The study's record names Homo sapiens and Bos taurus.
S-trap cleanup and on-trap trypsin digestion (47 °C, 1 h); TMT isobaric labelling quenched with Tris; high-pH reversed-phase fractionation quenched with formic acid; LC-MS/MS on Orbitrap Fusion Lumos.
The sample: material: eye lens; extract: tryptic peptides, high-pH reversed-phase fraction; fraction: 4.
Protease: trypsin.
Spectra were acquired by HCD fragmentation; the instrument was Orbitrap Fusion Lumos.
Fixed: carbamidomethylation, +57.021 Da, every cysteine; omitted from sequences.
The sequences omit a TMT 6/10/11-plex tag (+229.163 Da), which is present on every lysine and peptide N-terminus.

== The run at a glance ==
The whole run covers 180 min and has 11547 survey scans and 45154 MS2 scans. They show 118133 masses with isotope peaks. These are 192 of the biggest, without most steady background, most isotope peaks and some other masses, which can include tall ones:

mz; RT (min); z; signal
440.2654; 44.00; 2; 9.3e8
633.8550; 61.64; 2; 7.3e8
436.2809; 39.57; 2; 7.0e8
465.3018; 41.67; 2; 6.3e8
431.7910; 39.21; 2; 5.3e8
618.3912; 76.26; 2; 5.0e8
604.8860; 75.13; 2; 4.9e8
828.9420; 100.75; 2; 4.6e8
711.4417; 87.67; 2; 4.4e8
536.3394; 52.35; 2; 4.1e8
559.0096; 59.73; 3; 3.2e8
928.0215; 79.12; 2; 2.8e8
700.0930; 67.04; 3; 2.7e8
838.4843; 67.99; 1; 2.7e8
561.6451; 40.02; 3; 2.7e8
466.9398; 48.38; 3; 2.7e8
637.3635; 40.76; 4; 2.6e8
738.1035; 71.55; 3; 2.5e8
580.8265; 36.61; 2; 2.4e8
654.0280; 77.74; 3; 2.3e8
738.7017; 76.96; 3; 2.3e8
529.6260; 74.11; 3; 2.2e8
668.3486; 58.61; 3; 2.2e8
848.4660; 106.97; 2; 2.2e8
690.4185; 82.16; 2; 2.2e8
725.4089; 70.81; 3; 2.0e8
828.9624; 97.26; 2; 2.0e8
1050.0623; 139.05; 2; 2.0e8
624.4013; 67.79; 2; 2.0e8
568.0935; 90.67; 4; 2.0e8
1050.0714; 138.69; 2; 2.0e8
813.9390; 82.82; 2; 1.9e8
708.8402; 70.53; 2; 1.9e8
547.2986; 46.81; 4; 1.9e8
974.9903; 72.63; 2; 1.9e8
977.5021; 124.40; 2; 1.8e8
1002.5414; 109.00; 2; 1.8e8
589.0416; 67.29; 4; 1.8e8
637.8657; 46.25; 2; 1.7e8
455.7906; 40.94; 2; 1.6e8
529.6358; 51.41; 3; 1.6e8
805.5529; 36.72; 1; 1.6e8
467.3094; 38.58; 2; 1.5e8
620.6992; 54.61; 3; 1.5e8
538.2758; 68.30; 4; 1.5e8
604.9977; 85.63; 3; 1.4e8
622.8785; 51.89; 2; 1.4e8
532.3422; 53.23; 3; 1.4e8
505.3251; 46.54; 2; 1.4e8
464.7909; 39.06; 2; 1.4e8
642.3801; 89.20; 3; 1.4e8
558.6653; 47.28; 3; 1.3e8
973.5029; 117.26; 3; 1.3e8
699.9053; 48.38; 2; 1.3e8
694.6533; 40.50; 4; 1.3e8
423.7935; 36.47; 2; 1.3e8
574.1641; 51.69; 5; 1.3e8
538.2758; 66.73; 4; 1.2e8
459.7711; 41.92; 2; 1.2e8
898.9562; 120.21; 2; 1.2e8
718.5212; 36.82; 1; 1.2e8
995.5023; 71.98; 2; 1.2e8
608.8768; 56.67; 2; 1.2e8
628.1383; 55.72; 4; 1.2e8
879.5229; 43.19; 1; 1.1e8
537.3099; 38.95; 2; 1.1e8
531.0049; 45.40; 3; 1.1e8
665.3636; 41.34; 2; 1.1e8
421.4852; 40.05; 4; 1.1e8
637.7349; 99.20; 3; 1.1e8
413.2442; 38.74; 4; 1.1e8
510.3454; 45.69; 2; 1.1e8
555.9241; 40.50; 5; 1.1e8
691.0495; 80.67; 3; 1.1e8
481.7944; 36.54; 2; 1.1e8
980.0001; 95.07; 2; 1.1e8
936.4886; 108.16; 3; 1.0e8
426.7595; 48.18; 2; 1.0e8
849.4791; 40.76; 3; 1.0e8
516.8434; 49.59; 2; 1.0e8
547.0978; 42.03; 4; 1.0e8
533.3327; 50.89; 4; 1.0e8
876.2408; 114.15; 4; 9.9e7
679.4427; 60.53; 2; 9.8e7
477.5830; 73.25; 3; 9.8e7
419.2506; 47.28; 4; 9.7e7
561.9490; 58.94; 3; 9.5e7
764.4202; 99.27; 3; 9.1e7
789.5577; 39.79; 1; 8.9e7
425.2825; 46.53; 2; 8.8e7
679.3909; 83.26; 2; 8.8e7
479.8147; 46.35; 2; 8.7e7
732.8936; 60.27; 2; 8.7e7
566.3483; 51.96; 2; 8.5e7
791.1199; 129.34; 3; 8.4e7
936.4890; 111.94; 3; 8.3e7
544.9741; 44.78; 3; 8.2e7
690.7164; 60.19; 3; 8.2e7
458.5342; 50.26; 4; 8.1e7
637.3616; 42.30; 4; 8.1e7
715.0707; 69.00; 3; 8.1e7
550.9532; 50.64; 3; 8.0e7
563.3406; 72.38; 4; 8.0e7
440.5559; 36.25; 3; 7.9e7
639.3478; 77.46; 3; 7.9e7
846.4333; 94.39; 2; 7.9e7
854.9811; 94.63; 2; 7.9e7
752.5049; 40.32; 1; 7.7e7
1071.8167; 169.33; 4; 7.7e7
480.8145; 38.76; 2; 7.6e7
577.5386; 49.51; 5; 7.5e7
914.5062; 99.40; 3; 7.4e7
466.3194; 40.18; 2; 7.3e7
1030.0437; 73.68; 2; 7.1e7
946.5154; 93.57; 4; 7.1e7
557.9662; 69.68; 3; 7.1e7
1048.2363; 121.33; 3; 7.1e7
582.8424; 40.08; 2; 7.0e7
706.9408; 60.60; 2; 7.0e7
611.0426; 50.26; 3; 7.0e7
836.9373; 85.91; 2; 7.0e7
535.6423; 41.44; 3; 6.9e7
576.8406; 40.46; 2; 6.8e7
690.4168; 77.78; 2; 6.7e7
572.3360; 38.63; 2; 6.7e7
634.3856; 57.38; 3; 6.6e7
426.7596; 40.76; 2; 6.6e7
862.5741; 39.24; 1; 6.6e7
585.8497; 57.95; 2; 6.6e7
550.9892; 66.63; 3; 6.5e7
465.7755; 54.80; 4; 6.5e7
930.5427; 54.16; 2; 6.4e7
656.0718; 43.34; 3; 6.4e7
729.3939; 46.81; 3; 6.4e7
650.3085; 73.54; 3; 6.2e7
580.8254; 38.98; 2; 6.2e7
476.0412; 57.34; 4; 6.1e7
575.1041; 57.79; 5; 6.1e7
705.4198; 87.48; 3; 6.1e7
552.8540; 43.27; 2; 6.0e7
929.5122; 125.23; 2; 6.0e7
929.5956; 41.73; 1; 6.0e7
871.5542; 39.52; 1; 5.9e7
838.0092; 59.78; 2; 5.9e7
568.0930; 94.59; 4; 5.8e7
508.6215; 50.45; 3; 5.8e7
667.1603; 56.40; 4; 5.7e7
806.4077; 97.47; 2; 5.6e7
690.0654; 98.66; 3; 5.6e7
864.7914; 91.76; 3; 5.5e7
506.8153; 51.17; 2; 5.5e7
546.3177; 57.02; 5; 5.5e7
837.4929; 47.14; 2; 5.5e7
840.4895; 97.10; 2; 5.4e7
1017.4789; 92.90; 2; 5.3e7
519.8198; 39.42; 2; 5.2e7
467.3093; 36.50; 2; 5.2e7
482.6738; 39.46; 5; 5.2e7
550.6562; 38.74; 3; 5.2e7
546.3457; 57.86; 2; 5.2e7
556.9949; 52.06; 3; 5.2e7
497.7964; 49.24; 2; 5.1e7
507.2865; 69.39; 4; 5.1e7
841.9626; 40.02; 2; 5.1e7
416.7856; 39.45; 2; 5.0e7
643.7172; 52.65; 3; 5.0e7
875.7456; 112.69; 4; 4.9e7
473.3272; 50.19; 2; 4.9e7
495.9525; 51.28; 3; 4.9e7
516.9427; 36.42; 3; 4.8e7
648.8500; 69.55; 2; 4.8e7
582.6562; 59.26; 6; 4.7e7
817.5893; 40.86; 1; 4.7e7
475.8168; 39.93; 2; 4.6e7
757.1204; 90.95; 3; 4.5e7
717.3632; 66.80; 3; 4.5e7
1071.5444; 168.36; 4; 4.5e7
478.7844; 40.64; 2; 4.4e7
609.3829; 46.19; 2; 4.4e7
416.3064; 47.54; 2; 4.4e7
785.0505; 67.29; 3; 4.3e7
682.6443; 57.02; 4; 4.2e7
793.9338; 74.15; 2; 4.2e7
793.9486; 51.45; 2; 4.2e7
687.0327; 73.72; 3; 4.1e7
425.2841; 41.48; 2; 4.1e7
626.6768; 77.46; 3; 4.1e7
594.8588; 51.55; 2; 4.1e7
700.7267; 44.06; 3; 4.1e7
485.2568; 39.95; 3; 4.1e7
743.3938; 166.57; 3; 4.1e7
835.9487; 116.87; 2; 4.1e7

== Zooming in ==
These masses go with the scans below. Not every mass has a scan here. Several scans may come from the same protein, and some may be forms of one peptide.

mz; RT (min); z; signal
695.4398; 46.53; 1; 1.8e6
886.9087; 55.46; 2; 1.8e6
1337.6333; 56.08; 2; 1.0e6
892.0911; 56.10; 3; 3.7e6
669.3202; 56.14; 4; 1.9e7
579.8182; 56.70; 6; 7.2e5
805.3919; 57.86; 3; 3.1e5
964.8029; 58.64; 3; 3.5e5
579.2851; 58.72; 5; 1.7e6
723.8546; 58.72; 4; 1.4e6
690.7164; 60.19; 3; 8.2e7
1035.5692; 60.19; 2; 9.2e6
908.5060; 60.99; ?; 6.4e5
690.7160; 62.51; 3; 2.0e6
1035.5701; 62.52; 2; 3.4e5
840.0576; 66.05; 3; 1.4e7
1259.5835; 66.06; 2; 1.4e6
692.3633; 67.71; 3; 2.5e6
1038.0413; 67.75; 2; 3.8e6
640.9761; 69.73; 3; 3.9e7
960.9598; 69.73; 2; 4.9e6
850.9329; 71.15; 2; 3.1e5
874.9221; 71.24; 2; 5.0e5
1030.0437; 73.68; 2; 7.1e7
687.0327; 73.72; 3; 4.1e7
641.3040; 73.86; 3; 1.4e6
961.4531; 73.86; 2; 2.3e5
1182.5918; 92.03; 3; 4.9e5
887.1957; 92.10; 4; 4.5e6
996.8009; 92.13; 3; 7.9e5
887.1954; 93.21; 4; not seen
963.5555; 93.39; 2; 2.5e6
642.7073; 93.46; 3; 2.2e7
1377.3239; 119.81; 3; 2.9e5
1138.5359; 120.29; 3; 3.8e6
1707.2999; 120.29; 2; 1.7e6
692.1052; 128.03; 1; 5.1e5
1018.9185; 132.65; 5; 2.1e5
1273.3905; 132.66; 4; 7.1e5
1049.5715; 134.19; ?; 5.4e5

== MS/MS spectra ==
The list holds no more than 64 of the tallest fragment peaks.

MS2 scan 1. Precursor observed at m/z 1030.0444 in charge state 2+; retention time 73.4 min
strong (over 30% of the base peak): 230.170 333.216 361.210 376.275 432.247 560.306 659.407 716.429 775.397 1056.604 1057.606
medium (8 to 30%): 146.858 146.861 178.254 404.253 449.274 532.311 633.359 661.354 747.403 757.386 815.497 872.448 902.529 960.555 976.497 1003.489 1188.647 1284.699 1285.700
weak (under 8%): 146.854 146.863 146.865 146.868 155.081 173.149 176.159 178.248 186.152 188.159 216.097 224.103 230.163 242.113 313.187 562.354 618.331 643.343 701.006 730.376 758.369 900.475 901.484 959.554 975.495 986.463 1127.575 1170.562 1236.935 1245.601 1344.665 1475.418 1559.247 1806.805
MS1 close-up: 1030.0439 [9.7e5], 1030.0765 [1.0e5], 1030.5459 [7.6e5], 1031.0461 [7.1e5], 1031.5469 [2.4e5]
Best hit: MAQTNPMPGSVGPWK 99%
Protein: Beta-crystallin A3 (CRYBA1, P11843)
Peaks accounted for: y1 +K (376.275) | y2 +W (562.354) | y3 +P (659.407) | y4 +G (716.429) | y5 +V (815.497) | y6 +S (902.529) | y7 +G (959.554) | y8 +P (1056.604) | y10 +PM (1284.699) | b1 +M (361.210) | b2 +A (432.247) | b3 +Q (560.306) | b4 +T (661.354) | b5 +N (775.397) | b6 +P (872.448) | b7 +M (1003.489) | b4-18 (643.343) | b5-18 (757.386) | b5-17 (758.369) | b7-17 (986.463) | a1 (333.216) | a2 (404.253) | a3 (532.311) | a4 (633.359) | a5 (747.403) | a7 (975.495) | internal PG (155.081) | internal TN (216.097) | internal PGS-18 (224.103) | internal PGS (242.113) | intact tag (230.170) | a7 13C (976.497) | y8 13C (1057.606)

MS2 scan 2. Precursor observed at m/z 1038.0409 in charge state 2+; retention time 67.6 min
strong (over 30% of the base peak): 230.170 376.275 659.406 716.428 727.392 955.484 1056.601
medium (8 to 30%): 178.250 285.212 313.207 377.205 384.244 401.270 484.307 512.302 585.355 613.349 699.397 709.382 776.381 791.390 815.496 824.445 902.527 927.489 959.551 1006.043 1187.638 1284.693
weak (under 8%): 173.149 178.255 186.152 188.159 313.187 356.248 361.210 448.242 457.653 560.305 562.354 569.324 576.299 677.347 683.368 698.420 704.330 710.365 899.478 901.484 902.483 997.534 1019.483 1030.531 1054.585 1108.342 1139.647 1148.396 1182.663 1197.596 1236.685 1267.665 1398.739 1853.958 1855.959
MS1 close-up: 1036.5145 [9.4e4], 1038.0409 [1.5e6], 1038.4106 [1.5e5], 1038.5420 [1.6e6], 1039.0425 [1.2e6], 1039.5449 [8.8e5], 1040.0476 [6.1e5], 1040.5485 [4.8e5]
Compared with scan 1, this peptide measures about 15.99 Da heavier. Shared peaks include that scan's y2, y3, y4, y5, y6, y7, y8 and y10. Moved by the same mass: scan 1's b1 to 377.205, b2 to 448.242, b3 to 576.299, b4 to 677.347, b5 to 791.390.
Best hit: M(ox)AQTNPMPGSVGPWK 99%
Protein: Beta-crystallin A3 (CRYBA1, P11843)
Peaks accounted for: y1 +K (376.275) | y2 +W (562.354) | y3 +P (659.406) | y4 +G (716.428) | y5 +V (815.496) | y6 +S (902.527) | y7 +G (959.551) | y8 +P (1056.601) | y9 +M (1187.638) | y10 +P (1284.693) | y11 +N (1398.739) | b1 +M(ox) (377.205) | b2 +A (448.242) | b3 +Q (576.299) | b4 +T (677.347) | b5 +N (791.390) | b7 +PM (1019.483) | y4-18 (698.420) | y4-17 (699.397) | y10-17 (1267.665) | b2-64 (384.244) | b3-64 (512.302) | b4-64 (613.349) | b5-64 (727.392) | b6-64 (824.445) | b7-64 (955.484) | parent-64(2+) (1006.043) | intact tag (230.170)

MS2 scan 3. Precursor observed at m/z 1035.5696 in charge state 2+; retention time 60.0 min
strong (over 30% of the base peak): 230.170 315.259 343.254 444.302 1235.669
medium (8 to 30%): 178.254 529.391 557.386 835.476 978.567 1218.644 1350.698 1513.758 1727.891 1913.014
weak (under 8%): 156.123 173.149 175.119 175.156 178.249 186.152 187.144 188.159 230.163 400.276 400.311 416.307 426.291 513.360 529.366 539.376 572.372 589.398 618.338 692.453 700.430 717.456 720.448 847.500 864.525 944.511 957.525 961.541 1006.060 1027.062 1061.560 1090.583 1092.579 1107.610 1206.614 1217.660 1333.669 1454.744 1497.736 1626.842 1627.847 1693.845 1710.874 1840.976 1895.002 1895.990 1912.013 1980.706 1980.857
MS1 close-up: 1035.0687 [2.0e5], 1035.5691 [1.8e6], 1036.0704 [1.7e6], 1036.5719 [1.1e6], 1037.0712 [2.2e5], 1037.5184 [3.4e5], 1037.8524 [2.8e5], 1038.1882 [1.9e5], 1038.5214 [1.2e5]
Best hit: ITIYDQENFQGKR 99%
Protein: Beta-crystallin A3 (CRYBA1, P11843)
Peaks accounted for: y1 +R (175.119) | y3 +GK (589.398) | y4 +Q (717.456) | y5 +F (864.525) | y6 +N (978.567) | y7 +E (1107.610) | y8 +Q (1235.669) | y8(2+) (618.338) | y9 +D (1350.698) | y10 +Y (1513.758) | y11 +I (1626.842) | y12 +T (1727.891) | b1 +I (343.254) | b2 +T (444.302) | b3 +I (557.386) | b4 +Y (720.448) | b5 +D (835.476) | b7 +QE (1092.579) | b8 +N (1206.614) | y3-17 (572.372) | y4-17 (700.430) | y5-17 (847.500) | y6-17 (961.541) | y7-17 (1090.583) | y8-18 (1217.660) | y8-17 (1218.644) | y9-17 (1333.669) | y12-17 (1710.874) | b2-18 (426.291) | b3-18 (539.376) | a1 (315.259) | a2 (416.307) | a3 (529.391) | a4 (692.453) | parent-17(2+) (1027.062) | intact tag (230.170) | y11 13C (1627.847)

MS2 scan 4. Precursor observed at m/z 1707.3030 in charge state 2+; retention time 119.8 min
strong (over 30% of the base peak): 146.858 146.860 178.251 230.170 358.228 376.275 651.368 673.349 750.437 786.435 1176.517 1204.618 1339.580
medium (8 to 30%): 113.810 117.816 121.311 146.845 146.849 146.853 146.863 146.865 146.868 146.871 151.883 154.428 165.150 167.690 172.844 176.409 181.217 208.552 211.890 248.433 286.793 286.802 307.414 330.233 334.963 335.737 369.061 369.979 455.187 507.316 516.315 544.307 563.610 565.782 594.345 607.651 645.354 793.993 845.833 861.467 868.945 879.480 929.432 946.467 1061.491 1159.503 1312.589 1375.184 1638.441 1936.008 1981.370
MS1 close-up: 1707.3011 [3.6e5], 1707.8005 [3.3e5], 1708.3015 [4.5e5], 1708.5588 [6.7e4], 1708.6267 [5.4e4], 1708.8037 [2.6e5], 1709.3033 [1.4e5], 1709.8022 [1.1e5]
Best hit: QWEICDDYPSLQAMGWPNNEVGSMK 99%
Protein: Beta-crystallin A3 (CRYBA1, P11843)
Peaks accounted for: y1 +K (376.275) | y2 +M (507.316) | y3 +S (594.345) | y4 +G (651.368) | y5 +V (750.437) | y6 +E (879.480) | y9 +PNN (1204.618) | b1 +Q (358.228) | b2 +W (544.307) | b3 +E (673.349) | b4 +I (786.435) | b5 +C (946.467) | b6 +D (1061.491) | b7 +D (1176.517) | b8 +Y (1339.580) | y6-18 (861.467) | b5-17 (929.432) | a1 (330.233) | a2 (516.315) | a3 (645.354) | internal PNNE (455.187) | intact tag (230.170)

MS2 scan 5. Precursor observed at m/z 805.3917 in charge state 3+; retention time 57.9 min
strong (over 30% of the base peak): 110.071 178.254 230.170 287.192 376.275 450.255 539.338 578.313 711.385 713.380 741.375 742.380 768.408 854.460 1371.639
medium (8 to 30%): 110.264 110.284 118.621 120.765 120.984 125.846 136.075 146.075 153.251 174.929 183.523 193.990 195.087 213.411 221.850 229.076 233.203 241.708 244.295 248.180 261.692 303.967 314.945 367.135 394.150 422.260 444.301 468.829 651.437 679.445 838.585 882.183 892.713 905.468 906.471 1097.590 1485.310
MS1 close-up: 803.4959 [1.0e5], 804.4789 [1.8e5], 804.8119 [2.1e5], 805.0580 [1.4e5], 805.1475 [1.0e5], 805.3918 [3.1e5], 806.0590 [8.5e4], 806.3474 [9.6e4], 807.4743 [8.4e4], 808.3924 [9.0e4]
Best hit: GYQYILECDHHGGDYK via the M+1 peak 99%
Protein: Beta-crystallin A3 (CRYBA1, P11843)
Peaks accounted for: y1 +K (376.275) | y2 +Y (539.338) | y4 +GD (711.385) | y5 +G (768.408) | y6 +H (905.468) | b1 +G (287.192) | b2 +Y (450.255) | b3 +Q (578.313) | b4 +Y (741.375) | b5 +I (854.460) | b9 (1371.639) | a2 (422.260) | a4 (713.380) | internal HG (195.087) | internal HGGD (367.135) | immonium H (110.071) | immonium Y (136.075) | intact tag (230.170) | b4 13C (742.380) | y6 13C (906.471)

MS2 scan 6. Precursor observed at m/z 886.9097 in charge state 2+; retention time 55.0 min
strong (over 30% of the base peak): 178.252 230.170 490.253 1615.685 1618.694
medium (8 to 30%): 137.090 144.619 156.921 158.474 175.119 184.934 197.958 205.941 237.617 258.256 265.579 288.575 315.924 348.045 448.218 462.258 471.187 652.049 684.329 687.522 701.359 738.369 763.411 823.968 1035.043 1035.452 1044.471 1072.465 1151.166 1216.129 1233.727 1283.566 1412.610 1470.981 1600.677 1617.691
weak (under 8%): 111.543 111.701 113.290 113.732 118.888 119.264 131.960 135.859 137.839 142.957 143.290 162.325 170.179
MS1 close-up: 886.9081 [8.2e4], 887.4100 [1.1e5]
Best hit: MEFTSSCPNVSER 99%
Protein: Beta-crystallin A3 (CRYBA1, P11843)
Peaks accounted for: y1 +R (175.119) | y6 (701.359) | y9 +SSC (1035.452) | y12 +EFT (1412.610) | b2 +ME (490.253) | b4 +FT (738.369) | b7 +SSC (1072.465) | b9 +PN (1283.566) | y6-17 (684.329) | a2 (462.258) | a7 (1044.471) | intact tag (230.170)

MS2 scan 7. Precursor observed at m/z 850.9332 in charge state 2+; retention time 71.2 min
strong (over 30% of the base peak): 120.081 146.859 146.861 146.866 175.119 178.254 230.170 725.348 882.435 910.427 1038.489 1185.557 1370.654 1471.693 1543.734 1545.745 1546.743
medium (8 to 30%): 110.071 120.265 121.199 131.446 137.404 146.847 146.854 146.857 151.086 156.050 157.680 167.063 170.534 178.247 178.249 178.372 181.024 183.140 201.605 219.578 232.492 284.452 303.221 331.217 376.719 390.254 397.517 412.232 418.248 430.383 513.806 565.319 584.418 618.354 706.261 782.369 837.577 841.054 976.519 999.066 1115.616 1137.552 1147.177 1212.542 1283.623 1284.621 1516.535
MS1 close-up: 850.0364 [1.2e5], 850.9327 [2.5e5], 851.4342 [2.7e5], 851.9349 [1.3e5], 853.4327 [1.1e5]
Best hit: TSFCGQQFVLER 99%
Protein: Beta-crystallin A3 (CRYBA1, P11843)
Peaks accounted for: y1 +R (175.119) | y8 (976.519) | y10 +FC (1283.623) | y11 +S (1370.654) | b1 +T (331.217) | b2 +S (418.248) | b3 +F (565.319) | b4 +C (725.348) | b5 +G (782.369) | b6 +Q (910.427) | b7 +Q (1038.489) | b8 +F (1185.557) | b9 +V (1284.621) | a1 (303.221) | a2 (390.254) | a6 (882.435) | immonium F (120.081) | intact tag (230.170)

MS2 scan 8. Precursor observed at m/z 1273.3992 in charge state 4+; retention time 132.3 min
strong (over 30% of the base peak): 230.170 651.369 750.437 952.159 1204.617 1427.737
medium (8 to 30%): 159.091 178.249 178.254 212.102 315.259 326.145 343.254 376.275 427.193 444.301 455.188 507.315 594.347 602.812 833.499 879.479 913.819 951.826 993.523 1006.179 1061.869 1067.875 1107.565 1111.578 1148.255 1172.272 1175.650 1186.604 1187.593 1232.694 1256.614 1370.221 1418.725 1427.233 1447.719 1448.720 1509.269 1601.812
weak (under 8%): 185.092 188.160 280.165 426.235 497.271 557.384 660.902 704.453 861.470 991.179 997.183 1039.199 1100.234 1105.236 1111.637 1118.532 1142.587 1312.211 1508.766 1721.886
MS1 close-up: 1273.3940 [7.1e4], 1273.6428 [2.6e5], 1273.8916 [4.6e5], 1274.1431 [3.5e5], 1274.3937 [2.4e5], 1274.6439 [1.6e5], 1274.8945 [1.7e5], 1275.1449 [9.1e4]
Relative to scan 4, the neutral mass is about 1676.98 Da heavier. Shared peaks include that scan's y1, y2, y3, y4, y5, y6 and y9.
Best hit: ITIFEKENFIGRQWEICDDYPSLQAMGWPNNEVGSMK 90%
Protein: Beta-crystallin A3 (CRYBA1, P11843)
Peaks accounted for: y1 +K (376.275) | y2 +M (507.315) | y3 +S (594.347) | y4 +G (651.369) | y5 +V (750.437) | y6 +E (879.479) | y7 +N (993.523) | y8 +N (1107.565) | y9 +P (1204.617) | y9(2+) (602.812) | y11 +GW (1447.719) | b1 +I (343.254) | b2 +T (444.301) | b3 +I (557.384) | b4 +F (704.453) | b5 +E (833.499) | b15(2+) (1175.650) | b17(2+) +IC (1312.211) | b19(2+) +DD (1427.233) | b19(3+) (951.826) | b20(2+) +Y (1508.766) | b20(3+) (1006.179) | b23(3+) +PSL (1105.236) | y6-18 (861.470) | y9-18 (1186.604) | y9-17 (1187.593) | b19-17(2+) (1418.725) | a1 (315.259) | internal PS (185.092) | internal PN (212.102) | internal PNN (326.145) | internal PSLQ (426.235) | internal PNNE (455.188) | internal PSLQA (497.271) | immonium W (159.091) | intact tag (230.170) | b19(3+) 13C (952.159) | b19(2+) 13C (1427.737) | y11 13C (1448.720) | b20(2+) 13C (1509.269)

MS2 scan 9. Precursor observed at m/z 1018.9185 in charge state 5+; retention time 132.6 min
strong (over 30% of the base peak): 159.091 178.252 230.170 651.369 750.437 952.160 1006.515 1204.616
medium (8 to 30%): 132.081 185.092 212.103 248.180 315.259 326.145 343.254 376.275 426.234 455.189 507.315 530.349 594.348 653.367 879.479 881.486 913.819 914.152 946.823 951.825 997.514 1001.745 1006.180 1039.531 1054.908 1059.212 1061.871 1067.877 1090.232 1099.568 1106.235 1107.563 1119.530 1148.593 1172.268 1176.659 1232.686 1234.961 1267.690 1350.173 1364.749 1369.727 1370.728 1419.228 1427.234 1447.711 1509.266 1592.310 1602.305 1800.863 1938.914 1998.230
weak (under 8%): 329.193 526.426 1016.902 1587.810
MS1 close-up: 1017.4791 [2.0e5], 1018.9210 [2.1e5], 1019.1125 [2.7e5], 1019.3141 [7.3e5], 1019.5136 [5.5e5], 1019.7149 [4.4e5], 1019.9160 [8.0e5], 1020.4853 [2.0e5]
Same neutral mass as scan 8, in a different charge state and at about the same time. Recurring here: scan 8's y2, y3, y4, y5, y6, y8, y9 and y11.
Best hit: ITIFEKENFIGRQWEICDDYPSLQAMGWPNNEVGSMK 90%
Protein: Beta-crystallin A3 (CRYBA1, P11843)
Peaks accounted for: y1 +K (376.275) | y2 +M (507.315) | y3 +S (594.348) | y4 +G (651.369) | y5 +V (750.437) | y6 +E (879.479) | y8 +NN (1107.563) | y9 +P (1204.616) | y11 +GW (1447.711) | b1 +I (343.254) | b18(2+) (1369.727) | b19(2+) +D (1427.234) | b19(3+) (951.825) | b20(3+) +Y (1006.180) | a1 (315.259) | internal PS (185.092) | internal PN (212.103) | internal PNN (326.145) | internal PSLQ (426.234) | internal PNNE (455.189) | immonium W (159.091) | intact tag (230.170) | b19(3+) 13C (952.160) | b20(3+) 13C (1006.515)

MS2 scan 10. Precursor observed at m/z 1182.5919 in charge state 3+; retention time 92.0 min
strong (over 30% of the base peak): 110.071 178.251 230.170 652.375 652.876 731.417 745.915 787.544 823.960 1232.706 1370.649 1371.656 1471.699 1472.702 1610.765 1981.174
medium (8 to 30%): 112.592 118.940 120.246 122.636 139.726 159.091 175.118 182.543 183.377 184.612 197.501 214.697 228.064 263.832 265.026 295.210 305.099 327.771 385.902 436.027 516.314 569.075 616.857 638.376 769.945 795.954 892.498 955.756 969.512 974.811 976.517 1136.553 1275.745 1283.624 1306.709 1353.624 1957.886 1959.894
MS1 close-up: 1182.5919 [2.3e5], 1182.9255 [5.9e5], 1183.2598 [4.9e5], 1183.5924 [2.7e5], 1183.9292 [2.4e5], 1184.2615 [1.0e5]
Compared with scan 7, the neutral mass is about 1844.90 Da heavier. The peaks in common include scan 7's y1, y8, y10 and y11.
Best hit: SLKVECGAWVGYEHTSFCGQQFVLER 90%
Protein: Beta-crystallin A3 (CRYBA1, P11843)
Peaks accounted for: y1 +R (175.118) | y4 +VLE (516.314) | y8 (976.517) | y9 +C (1136.553) | y10 +F (1283.624) | y11 +S (1370.649) | y12 +T (1471.699) | y16 (1957.886) | b3 +SLK (787.544) | b7 (1232.706) | b7(2+) (616.857) | b8(2+) +A (652.375) | b13(2+) (969.512) | y11-17 (1353.624) | immonium H (110.071) | immonium W (159.091) | intact tag (230.170) | b8(2+) 13C (652.876) | y11 13C (1371.656) | y12 13C (1472.702)

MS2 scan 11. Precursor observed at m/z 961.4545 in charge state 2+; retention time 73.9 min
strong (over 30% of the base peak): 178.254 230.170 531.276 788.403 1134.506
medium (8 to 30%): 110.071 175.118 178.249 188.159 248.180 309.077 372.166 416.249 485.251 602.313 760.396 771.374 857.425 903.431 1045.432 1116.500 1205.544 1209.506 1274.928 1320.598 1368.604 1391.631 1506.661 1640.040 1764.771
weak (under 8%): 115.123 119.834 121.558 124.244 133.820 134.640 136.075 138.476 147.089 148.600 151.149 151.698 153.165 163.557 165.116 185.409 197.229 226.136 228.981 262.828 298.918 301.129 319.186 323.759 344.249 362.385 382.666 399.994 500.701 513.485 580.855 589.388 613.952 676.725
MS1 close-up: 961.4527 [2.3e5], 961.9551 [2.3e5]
Best hit: WDAWSGSN(deam)AYHIER 99%
Protein: Beta-crystallin A3 (CRYBA1, P11843)
Peaks accounted for: y1 +R (175.118) | y7 (903.431) | y11 (1320.598) | y12 +A (1391.631) | y13 +D (1506.661) | b1 +W (416.249) | b2 +D (531.276) | b3 +A (602.313) | b8 (1134.506) | b9 +A (1205.544) | b10 +Y (1368.604) | y6-17 (771.374) | b8-18 (1116.500) | internal YH (301.129) | internal AYH (372.166) | internal AYHI (485.251) | immonium H (110.071) | immonium Y (136.075) | intact tag (230.170)

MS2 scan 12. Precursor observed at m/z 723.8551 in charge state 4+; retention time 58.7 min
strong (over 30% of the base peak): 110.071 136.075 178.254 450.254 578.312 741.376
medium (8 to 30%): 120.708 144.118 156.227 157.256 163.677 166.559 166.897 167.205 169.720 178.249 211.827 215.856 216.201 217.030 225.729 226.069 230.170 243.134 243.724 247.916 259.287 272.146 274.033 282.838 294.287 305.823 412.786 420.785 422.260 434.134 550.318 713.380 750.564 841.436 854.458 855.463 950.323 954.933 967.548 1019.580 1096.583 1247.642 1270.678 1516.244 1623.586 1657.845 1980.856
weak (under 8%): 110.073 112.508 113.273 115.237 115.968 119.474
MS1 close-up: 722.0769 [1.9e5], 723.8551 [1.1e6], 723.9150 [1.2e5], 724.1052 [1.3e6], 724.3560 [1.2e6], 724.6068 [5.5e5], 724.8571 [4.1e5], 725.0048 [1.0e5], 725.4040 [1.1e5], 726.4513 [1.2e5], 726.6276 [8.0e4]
Best hit: GYQYILECDHHGGDYKHWR 90%
Protein: Beta-crystallin A3 (CRYBA1, P11843)
Peaks accounted for: y8 (1247.642) | b2 +GY (450.254) | b3 +Q (578.312) | b4 +Y (741.376) | b5 +I (854.458) | b6 +L (967.548) | b7 +E (1096.583) | a2 (422.260) | a3 (550.318) | a4 (713.380) | immonium H (110.071) | immonium Y (136.075) | intact tag (230.170) | b5 13C (855.463)

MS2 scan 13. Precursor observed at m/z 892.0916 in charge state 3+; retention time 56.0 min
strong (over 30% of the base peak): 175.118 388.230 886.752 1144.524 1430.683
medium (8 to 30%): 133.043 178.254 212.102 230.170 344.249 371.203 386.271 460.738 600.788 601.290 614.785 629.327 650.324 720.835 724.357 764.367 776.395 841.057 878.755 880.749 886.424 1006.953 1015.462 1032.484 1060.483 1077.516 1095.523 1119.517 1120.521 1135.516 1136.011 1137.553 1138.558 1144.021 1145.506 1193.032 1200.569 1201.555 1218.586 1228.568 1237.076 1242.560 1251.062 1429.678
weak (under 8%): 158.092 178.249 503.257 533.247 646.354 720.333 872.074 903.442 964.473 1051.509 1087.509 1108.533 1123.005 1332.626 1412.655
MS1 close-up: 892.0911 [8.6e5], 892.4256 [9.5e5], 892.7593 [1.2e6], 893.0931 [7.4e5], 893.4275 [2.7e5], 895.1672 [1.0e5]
Best hit: RMEFTSSCPNVSERNFDNVR 99%
Protein: Beta-crystallin A3 (CRYBA1, P11843)
Peaks accounted for: y1 +R (175.118) | y3 +NV (388.230) | y4 +D (503.257) | y5 +F (650.324) | y6 +N (764.367) | y7(2+) +R (460.738) | b1 +R (386.271) | b3 +ME (646.354) | b8 (1228.568) | b8(2+) (614.785) | b10(2+) +PN (720.333) | b17(2+) (1144.021) | y1-17 (158.092) | y3-17 (371.203) | y7-17 (903.442) | y8-17 (1032.484) | y9-17 (1119.517) | y10-17 (1218.586) | y11-17 (1332.626) | y12-17 (1429.678) | b3-17 (629.327) | b4-17 (776.395) | b6-17 (964.473) | b7-17 (1051.509) | b17-17(2+) (1135.516) | a8 (1200.569) | parent-17(3+) (886.424) | internal PN (212.102) | internal RNFD (533.247) | immonium C(cam) (133.043) | intact tag (230.170) | b10(2+) 13C (720.835) | y9-17 13C (1120.521) | b17-17(2+) 13C (1136.011) | y12-17 13C (1430.683)

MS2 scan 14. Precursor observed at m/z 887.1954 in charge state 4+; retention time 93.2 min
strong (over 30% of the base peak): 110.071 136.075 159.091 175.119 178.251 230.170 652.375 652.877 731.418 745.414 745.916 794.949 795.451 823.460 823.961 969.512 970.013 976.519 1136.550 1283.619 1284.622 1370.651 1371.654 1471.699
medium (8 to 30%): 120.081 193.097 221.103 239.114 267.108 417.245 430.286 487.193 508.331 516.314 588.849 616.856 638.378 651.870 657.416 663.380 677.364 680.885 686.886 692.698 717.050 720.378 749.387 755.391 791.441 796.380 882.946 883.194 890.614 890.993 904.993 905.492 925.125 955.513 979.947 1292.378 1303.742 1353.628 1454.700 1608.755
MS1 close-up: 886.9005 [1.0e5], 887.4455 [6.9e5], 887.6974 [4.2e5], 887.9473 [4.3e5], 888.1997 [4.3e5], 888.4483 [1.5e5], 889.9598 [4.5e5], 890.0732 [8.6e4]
Same neutral mass as scan 10, in a different charge state. Recurring here: that scan's b13(2+), y1, y4, y8, y9, y10, y11 and y12.
Best hit: SLKVECGAWVGYEHTSFCGQQFVLER 99%
Protein: Beta-crystallin A3 (CRYBA1, P11843)
Peaks accounted for: y1 +R (175.119) | y3 +LE (417.245) | y4 +V (516.314) | y5 +F (663.380) | y6 +Q (791.441) | y8 +GQ (976.519) | y9 +C (1136.550) | y10 +F (1283.619) | y11 +S (1370.651) | y12 +T (1471.699) | y13 +H (1608.755) | b2 +SL (430.286) | b5(2+) +KVE (508.331) | b7(2+) +CG (616.856) | b8 +A (1303.742) | b8(2+) (652.375) | b9(2+) +W (745.414) | b10(2+) +V (794.949) | b11(2+) +G (823.460) | b12(2+) +Y (904.993) | b13(2+) +E (969.512) | y11-17 (1353.628) | parent-17(4+) (882.946) | internal HT-18 (221.103) | internal HT (239.114) | internal EH (267.108) | internal GYEH (487.193) | immonium H (110.071) | immonium F (120.081) | immonium Y (136.075) | immonium W (159.091) | intact tag (230.170) | b8(2+) 13C (652.877) | b9(2+) 13C (745.916) | b10(2+) 13C (795.451) | b11(2+) 13C (823.961) | parent-17(4+) 13C (883.194) | b12(2+) 13C (905.492) | b13(2+) 13C (970.013) | y10 13C (1284.622) | y11 13C (1371.654)

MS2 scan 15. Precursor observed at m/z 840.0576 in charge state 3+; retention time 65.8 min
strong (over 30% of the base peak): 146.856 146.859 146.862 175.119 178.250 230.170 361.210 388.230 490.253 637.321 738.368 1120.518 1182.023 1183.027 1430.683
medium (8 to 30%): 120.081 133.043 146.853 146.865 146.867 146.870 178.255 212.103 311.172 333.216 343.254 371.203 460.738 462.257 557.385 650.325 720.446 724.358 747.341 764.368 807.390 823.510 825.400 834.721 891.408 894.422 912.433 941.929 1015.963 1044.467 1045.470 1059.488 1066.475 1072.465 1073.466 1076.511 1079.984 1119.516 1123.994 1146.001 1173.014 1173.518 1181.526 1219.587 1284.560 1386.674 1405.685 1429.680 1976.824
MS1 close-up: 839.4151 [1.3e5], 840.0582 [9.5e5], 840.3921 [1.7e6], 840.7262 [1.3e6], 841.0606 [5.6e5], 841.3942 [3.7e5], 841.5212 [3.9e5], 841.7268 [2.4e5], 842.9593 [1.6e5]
Against scan 13, this peptide measures about 156.10 Da lighter. Recurring here: that scan's y1, y3, y5, y6 and y7(2+). Shifted by that mass: scan 13's b3 to 490.253 (b2 here), b8 to 1072.465 (b7 here).
Best hit: MEFTSSCPNVSERNFDNVR 99%
Protein: Beta-crystallin A3 (CRYBA1, P11843)
Peaks accounted for: y1 +R (175.119) | y3 +NV (388.230) | y5 +FD (650.325) | y6 +N (764.368) | y7(2+) +R (460.738) | b1 +M (361.210) | b2 +E (490.253) | b3 +F (637.321) | b4 +T (738.368) | b5 +S (825.400) | b6 +S (912.433) | b7 +C (1072.465) | y3-17 (371.203) | y6-17 (747.341) | y9-17 (1119.516) | y12-17 (1429.680) | b5-18 (807.390) | b6-18 (894.422) | a1 (333.216) | a2 (462.257) | a7 (1044.467) | internal PNV (311.172) | immonium F (120.081) | immonium C(cam) (133.043) | intact tag (230.170) | a7 13C (1045.470) | b7 13C (1073.466) | y12-17 13C (1430.683)

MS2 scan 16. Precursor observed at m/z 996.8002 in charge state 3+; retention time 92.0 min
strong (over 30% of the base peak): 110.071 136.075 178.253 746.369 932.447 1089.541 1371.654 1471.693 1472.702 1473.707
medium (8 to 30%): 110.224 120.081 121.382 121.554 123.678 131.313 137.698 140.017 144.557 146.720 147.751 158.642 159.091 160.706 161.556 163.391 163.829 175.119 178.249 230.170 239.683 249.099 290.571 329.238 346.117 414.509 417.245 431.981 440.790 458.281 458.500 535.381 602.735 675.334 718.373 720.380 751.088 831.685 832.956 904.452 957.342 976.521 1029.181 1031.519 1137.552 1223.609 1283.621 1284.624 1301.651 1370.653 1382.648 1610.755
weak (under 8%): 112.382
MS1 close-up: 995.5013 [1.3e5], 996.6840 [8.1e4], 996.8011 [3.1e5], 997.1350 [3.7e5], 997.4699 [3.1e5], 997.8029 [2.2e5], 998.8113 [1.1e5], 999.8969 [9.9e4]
Against scan 14, this peptide measures about 557.37 Da lighter. Recurring here: that scan's y1, y3, y8, y10, y11 and y12. Shifted by that mass: scan 14's b8 to 746.369 (b5 here).
Best hit: VECGAWVGYEHTSFCGQQFVLER 99%
Protein: Beta-crystallin A3 (CRYBA1, P11843)
Peaks accounted for: y1 +R (175.119) | y3 +LE (417.245) | y8 (976.521) | y10 +FC (1283.621) | y11 +S (1370.653) | y12 +T (1471.693) | b1 +V (329.238) | b2 +E (458.281) | b4 +CG (675.334) | b5 +A (746.369) | b6 +W (932.447) | b7 +V (1031.519) | a5 (718.373) | a6 (904.452) | internal CGQ (346.117) | immonium H (110.071) | immonium F (120.081) | immonium Y (136.075) | immonium W (159.091) | intact tag (230.170) | y10 13C (1284.624) | y12 13C (1472.702) | y12 13C2 (1473.707)

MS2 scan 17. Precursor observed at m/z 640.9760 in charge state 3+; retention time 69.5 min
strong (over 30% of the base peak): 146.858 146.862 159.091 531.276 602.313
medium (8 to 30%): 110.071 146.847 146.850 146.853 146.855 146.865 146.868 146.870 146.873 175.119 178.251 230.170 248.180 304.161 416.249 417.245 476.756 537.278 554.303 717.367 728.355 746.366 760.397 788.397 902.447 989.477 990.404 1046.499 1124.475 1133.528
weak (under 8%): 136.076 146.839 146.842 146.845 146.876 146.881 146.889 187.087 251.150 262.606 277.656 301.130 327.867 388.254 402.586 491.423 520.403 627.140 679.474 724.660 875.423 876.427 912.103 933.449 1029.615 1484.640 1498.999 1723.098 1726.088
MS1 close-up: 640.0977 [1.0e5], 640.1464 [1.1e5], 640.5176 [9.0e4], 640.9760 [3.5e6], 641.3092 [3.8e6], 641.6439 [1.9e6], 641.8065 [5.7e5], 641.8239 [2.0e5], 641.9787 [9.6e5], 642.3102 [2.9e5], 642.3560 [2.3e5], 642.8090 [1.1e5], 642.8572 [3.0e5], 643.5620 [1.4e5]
Against scan 11, this peptide measures about 0.99 Da lighter. The peaks in common include scan 11's b1, b2, b3 and y1. Moved by the same mass: scan 11's b8 to 1133.528, y7 to 902.447.
Best hit: WDAWSGSNAYHIER 99%
Protein: Beta-crystallin A3 (CRYBA1, P11843)
Peaks accounted for: y1 +R (175.119) | y2 +E (304.161) | y3 +I (417.245) | y4 +H (554.303) | y4(2+) (277.656) | y5 +Y (717.367) | y7 +NA (902.447) | y8 +S (989.477) | y9 +G (1046.499) | b1 +W (416.249) | b2 +D (531.276) | b3 +A (602.313) | b4 +W (788.397) | b5 +S (875.423) | b8 +GSN (1133.528) | y4-17 (537.278) | a1 (388.254) | a4 (760.397) | internal HI (251.150) | internal YH (301.130) | immonium H (110.071) | immonium Y (136.076) | immonium W (159.091) | intact tag (230.170) | b5 13C (876.427)

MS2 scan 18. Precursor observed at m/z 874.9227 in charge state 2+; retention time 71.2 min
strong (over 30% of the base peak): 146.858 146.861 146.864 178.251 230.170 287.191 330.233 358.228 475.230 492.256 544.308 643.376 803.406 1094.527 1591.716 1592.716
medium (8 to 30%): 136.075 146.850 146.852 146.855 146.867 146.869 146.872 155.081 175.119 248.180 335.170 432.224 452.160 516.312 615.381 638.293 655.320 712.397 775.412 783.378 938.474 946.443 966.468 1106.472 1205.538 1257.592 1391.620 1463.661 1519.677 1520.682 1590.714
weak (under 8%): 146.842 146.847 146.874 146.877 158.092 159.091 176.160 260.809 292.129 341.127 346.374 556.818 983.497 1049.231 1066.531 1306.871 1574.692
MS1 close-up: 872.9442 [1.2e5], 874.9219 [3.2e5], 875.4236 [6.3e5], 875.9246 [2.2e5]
Best hit: GAWVCYQYPGYR 99%
Protein: Beta-crystallin A3 (CRYBA1, P11843)
Peaks accounted for: y1 +R (175.119) | y4 +PGY (492.256) | y5 +Y (655.320) | y6 +Q (783.378) | y7 +Y (946.443) | y8 +C (1106.472) | y9 +V (1205.538) | y10 +W (1391.620) | b1 +G (287.191) | b2 +A (358.228) | b3 +W (544.308) | b4 +V (643.376) | b5 +C (803.406) | b6 +Y (966.468) | b7 +Q (1094.527) | b8 +Y (1257.592) | y1-17 (158.092) | y4-17 (475.230) | y5-17 (638.293) | a2 (330.233) | a3 (516.312) | a4 (615.381) | a5 (775.412) | a6 (938.474) | a7 (1066.531) | internal PG (155.081) | internal YQ (292.129) | internal CYQ (452.160) | immonium Y (136.075) | immonium W (159.091) | intact tag (230.170)

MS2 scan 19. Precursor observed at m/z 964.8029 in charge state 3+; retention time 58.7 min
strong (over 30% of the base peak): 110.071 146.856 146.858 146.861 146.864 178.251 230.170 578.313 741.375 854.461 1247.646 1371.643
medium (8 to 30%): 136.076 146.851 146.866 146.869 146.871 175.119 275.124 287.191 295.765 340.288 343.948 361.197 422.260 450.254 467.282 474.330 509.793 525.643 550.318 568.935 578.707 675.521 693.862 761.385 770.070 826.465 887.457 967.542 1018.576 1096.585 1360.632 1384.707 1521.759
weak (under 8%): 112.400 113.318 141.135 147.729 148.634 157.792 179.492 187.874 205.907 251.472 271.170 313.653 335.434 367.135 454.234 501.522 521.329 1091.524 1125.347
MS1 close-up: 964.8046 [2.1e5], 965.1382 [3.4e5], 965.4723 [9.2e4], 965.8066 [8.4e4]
Same neutral mass as scan 12, in a different charge state and at about the same time. Shared peaks include that scan's b2, b3, b4, b5, b6, b7 and y8.
Best hit: GYQYILECDHHGGDYKHWR 99%
Protein: Beta-crystallin A3 (CRYBA1, P11843)
Peaks accounted for: y1 +R (175.119) | y2 +W (361.197) | y5 +YKH (1018.576) | y5(2+) (509.793) | y8 +GGD (1247.646) | y9 +H (1384.707) | y10 +H (1521.759) | y10(2+) (761.385) | b1 +G (287.191) | b2 +Y (450.254) | b3 +Q (578.313) | b4 +Y (741.375) | b5 +I (854.461) | b6 +L (967.542) | b7 +E (1096.585) | b9 +CD (1371.643) | a2 (422.260) | a3 (550.318) | a5 (826.465) | internal HH (275.124) | internal HGGD (367.135) | internal YK (521.329) | immonium H (110.071) | immonium Y (136.076) | intact tag (230.170)

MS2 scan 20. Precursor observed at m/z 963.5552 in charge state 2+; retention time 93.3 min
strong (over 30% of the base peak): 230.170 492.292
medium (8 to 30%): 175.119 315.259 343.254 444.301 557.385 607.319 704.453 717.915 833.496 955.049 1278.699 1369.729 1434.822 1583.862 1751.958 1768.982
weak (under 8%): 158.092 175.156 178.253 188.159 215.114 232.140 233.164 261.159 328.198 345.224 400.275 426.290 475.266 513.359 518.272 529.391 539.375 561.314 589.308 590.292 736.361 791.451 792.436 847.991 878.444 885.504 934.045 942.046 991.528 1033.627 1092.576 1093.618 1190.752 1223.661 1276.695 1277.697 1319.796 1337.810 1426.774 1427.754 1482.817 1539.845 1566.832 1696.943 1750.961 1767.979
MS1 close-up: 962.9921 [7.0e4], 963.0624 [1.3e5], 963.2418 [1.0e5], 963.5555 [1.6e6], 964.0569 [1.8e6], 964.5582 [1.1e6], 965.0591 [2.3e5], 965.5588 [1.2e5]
Compared with scan 8, the neutral mass is about 3164.47 Da lighter. Shared peaks include that scan's b1, b2, b3, b4 and b5.
Best hit: ITIFEKEN(deam)FIGR 99%
Protein: Beta-crystallin A3 (CRYBA1, P11843)
Peaks accounted for: y1 +R (175.119) | y2 +G (232.140) | y3 +I (345.224) | y4 +F (492.292) | y5 +N(deam) (607.319) | y6 +E (736.361) | y7 +K (1093.618) | y9 +FE (1369.729) | y10 +I (1482.817) | y11 +T (1583.862) | y11(2+) (792.436) | b1 +I (343.254) | b2 +T (444.301) | b3 +I (557.385) | b4 +F (704.453) | b5 +E (833.496) | b6 +K (1190.752) | b7 +E (1319.796) | b8 +N(deam) (1434.822) | b8(2+) (717.915) | b9(2+) +F (791.451) | b10(2+) +I (847.991) | y1-17 (158.092) | y2-17 (215.114) | y3-17 (328.198) | y4-17 (475.266) | y5-17 (590.292) | y11-17 (1566.832) | b2-18 (426.290) | b3-18 (539.375) | a1 (315.259) | a3 (529.391) | parent-17(2+) (955.049) | internal IF-28 (233.164) | internal IF (261.159) | intact tag (230.170)

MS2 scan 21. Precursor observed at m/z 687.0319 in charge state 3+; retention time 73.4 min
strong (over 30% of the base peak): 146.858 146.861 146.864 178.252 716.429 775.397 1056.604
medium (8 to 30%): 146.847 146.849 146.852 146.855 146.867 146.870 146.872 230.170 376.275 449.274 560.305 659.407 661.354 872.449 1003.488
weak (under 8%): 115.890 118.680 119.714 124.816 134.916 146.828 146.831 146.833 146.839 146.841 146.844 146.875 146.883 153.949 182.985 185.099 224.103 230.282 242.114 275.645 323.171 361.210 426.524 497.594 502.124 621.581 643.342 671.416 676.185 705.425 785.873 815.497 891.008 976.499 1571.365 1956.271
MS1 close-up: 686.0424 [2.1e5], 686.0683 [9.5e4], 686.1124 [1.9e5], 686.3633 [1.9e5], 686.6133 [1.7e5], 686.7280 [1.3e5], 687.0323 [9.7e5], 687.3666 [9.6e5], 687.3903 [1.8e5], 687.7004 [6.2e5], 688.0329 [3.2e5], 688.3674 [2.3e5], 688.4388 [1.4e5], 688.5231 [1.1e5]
The same neutral mass as scan 1, at another charge and at about the same time. Recurring here: scan 1's b5, b6, b7, y1, y3, y4, y5 and y8.
Best hit: MAQTNPMPGSVGPWK 99%
Protein: Beta-crystallin A3 (CRYBA1, P11843)
Peaks accounted for: y1 +K (376.275) | y3 +PW (659.407) | y4 +G (716.429) | y5 +V (815.497) | y8 +PGS (1056.604) | b1 +M (361.210) | b3 +AQ (560.305) | b4 +T (661.354) | b5 +N (775.397) | b6 +P (872.449) | b7 +M (1003.488) | b4-18 (643.342) | internal PGS-18 (224.103) | internal PGS (242.114) | intact tag (230.170)

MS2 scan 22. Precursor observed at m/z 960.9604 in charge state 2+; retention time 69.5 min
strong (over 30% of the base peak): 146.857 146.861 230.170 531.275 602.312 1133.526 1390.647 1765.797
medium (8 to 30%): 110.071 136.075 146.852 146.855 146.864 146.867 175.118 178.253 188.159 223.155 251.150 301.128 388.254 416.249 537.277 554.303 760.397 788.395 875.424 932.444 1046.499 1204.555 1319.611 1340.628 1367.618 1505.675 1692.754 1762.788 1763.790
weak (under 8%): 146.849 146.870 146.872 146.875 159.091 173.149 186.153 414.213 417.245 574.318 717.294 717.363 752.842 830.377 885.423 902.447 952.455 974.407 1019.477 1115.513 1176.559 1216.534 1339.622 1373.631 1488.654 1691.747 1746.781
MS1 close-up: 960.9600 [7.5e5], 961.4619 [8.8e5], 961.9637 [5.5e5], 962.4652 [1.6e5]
Same neutral mass as scan 17, in a different charge state and at about the same time. Recurring here: scan 17's b5, b8, y1, y3, y4, y5, y7 and y9.
Best hit: WDAWSGSNAYHIER 99%
Protein: Beta-crystallin A3 (CRYBA1, P11843)
Peaks accounted for: y1 +R (175.118) | y3 +IE (417.245) | y4 +H (554.303) | y5 +Y (717.363) | y7 +NA (902.447) | y9 +GS (1046.499) | y11 +WS (1319.611) | y12 +A (1390.647) | y13 +D (1505.675) | b1 +W (416.249) | b2 +D (531.275) | b3 +A (602.312) | b4 +W (788.395) | b5 +S (875.424) | b6 +G (932.444) | b7 +S (1019.477) | b8 +N (1133.526) | b9 +A (1204.555) | b10 +Y (1367.618) | b11(2+) +H (752.842) | y4-17 (537.277) | y7-17 (885.423) | y12-17 (1373.631) | y13-17 (1488.654) | b8-18 (1115.513) | a1 (388.254) | a3 (574.318) | a4 (760.397) | a9 (1176.559) | a10 (1339.622) | parent-17(2+) (952.455) | internal HI-28 (223.155) | internal HI (251.150) | internal YH (301.128) | internal YHI (414.213) | immonium H (110.071) | immonium Y (136.075) | immonium W (159.091) | intact tag (230.170) | a10 13C (1340.628)

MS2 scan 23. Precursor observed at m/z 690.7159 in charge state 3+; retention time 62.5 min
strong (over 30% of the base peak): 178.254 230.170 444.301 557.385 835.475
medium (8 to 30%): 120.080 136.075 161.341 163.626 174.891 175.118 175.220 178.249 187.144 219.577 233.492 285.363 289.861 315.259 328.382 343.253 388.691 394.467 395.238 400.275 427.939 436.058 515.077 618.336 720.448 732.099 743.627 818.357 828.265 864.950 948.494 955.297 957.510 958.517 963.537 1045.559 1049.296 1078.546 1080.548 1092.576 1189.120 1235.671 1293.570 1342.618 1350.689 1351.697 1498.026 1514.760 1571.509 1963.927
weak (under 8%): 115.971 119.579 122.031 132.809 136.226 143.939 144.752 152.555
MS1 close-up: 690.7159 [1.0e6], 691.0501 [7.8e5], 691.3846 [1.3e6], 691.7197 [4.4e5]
Same neutral mass as scan 3, at another charge, but 2 min later. Shared peaks include that scan's b3, b4, b5, b7, y1, y8, y8(2+) and y9.
Best hit: ITIYDQENFQGKR 99%
Protein: Beta-crystallin A3 (CRYBA1, P11843)
Peaks accounted for: y1 +R (175.118) | y8 (1235.671) | y8(2+) (618.336) | y9 +D (1350.689) | b1 +I (343.253) | b2 +T (444.301) | b3 +I (557.385) | b4 +Y (720.448) | b5 +D (835.475) | b6 +Q (963.537) | b7 +E (1092.576) | a1 (315.259) | immonium F (120.080) | immonium Y (136.075) | intact tag (230.170) | y9 13C (1351.697)

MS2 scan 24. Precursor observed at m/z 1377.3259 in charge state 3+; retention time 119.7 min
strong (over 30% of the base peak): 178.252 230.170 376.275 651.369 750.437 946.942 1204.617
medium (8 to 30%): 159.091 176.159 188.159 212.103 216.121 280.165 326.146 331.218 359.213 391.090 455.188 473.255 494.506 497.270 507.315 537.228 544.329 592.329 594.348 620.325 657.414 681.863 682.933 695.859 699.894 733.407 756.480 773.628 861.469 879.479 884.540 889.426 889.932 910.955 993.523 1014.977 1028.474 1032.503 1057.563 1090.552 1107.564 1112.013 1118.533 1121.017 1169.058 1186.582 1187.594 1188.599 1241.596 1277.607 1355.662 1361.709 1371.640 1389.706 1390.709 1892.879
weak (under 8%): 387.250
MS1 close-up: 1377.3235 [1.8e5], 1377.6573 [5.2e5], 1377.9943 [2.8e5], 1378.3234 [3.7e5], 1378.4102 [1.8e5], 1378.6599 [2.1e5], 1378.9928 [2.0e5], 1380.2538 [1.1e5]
Relative to scan 4, the neutral mass is about 716.36 Da heavier. The peaks in common include scan 4's y1, y2, y3, y4, y5, y6 and y9. Moved by the same mass: that scan's b3 to 1389.706 (b9 here), b7 to 1892.879 (b13 here).
Best hit: ENFIGRQWEICDDYPSLQAMGWPNNEVGSMK 99%
Protein: Beta-crystallin A3 (CRYBA1, P11843)
Peaks accounted for: y1 +K (376.275) | y2 +M (507.315) | y3 +S (594.348) | y4 +G (651.369) | y5 +V (750.437) | y6 +E (879.479) | y7 +N (993.523) | y7(2+) (497.270) | y8 +N (1107.564) | y9 +P (1204.617) | y10 +W (1390.709) | y10(2+) (695.859) | b1 +E (359.213) | b2 +N (473.255) | b3 +F (620.325) | b4 +I (733.407) | b9 (1389.706) | b12(2+) +ICD (889.426) | b13 +D (1892.879) | b13(2+) (946.942) | b14(2+) +Y (1028.474) | y6-18 (861.469) | y9-17 (1187.594) | b7-17 (1057.563) | b16-17(2+) (1112.013) | a1 (331.218) | a3 (592.329) | a9 (1361.709) | parent-17(3+) (1371.640) | internal PN (212.103) | internal PNN (326.146) | internal CDD (391.090) | internal PNNE (455.188) | immonium W (159.091) | intact tag (230.170) | b12(2+) 13C (889.932)

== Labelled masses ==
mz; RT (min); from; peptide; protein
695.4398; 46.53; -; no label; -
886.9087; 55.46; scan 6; MEFTSSCPNVSER; CRYBA1
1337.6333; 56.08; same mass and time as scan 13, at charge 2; RMEFTSSCPNVSERNFDNVR; CRYBA1
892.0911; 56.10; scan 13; RMEFTSSCPNVSERNFDNVR; CRYBA1
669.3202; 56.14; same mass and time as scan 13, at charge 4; RMEFTSSCPNVSERNFDNVR; CRYBA1
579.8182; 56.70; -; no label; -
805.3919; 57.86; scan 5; GYQYILECDHHGGDYK via the M+1 peak; CRYBA1
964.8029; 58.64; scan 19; GYQYILECDHHGGDYKHWR; CRYBA1
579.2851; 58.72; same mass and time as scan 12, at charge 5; GYQYILECDHHGGDYKHWR; CRYBA1
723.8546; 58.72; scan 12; GYQYILECDHHGGDYKHWR; CRYBA1
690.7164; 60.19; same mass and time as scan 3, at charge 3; ITIYDQENFQGKR; CRYBA1
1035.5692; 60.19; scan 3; ITIYDQENFQGKR; CRYBA1
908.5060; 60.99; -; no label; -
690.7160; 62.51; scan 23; ITIYDQENFQGKR; CRYBA1
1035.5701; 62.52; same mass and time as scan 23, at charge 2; ITIYDQENFQGKR; CRYBA1
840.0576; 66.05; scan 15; MEFTSSCPNVSERNFDNVR; CRYBA1
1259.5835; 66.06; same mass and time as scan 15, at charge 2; MEFTSSCPNVSERNFDNVR; CRYBA1
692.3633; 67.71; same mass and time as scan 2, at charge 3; M(ox)AQTNPMPGSVGPWK; CRYBA1
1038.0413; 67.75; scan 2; M(ox)AQTNPMPGSVGPWK; CRYBA1
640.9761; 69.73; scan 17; WDAWSGSNAYHIER; CRYBA1
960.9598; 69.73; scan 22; WDAWSGSNAYHIER; CRYBA1
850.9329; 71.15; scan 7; TSFCGQQFVLER; CRYBA1
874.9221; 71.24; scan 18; GAWVCYQYPGYR; CRYBA1
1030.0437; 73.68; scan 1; MAQTNPMPGSVGPWK; CRYBA1
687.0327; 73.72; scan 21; MAQTNPMPGSVGPWK; CRYBA1
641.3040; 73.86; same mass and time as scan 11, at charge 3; WDAWSGSN(deam)AYHIER; CRYBA1
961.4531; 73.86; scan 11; WDAWSGSN(deam)AYHIER; CRYBA1
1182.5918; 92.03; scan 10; SLKVECGAWVGYEHTSFCGQQFVLER; CRYBA1
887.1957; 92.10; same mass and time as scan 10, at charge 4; SLKVECGAWVGYEHTSFCGQQFVLER; CRYBA1
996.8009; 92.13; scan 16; VECGAWVGYEHTSFCGQQFVLER; CRYBA1
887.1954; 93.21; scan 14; SLKVECGAWVGYEHTSFCGQQFVLER; CRYBA1
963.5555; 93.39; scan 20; ITIFEKEN(deam)FIGR; CRYBA1
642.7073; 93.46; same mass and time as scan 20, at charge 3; ITIFEKEN(deam)FIGR; CRYBA1
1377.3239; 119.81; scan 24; ENFIGRQWEICDDYPSLQAMGWPNNEVGSMK; CRYBA1
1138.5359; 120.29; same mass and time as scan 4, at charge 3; QWEICDDYPSLQAMGWPNNEVGSMK; CRYBA1
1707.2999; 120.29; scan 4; QWEICDDYPSLQAMGWPNNEVGSMK; CRYBA1
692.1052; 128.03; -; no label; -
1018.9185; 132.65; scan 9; ITIFEKENFIGRQWEICDDYPSLQAMGWPNNEVGSMK; CRYBA1
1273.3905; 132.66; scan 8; ITIFEKENFIGRQWEICDDYPSLQAMGWPNNEVGSMK; CRYBA1
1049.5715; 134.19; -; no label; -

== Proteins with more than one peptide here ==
- Scans 1, 2, 3, 4, 5, 6, 7, 8, 9, 10, 11, 12, 13, 14, 15, 16, 17, 18, 19, 20, 21, 22, 23 and 24: 16 peptides of Beta-crystallin A3 (CRYBA1, P11843). These scans cover residues 18-90, 96-109, 126-162 and 166-196 of its 215 residues.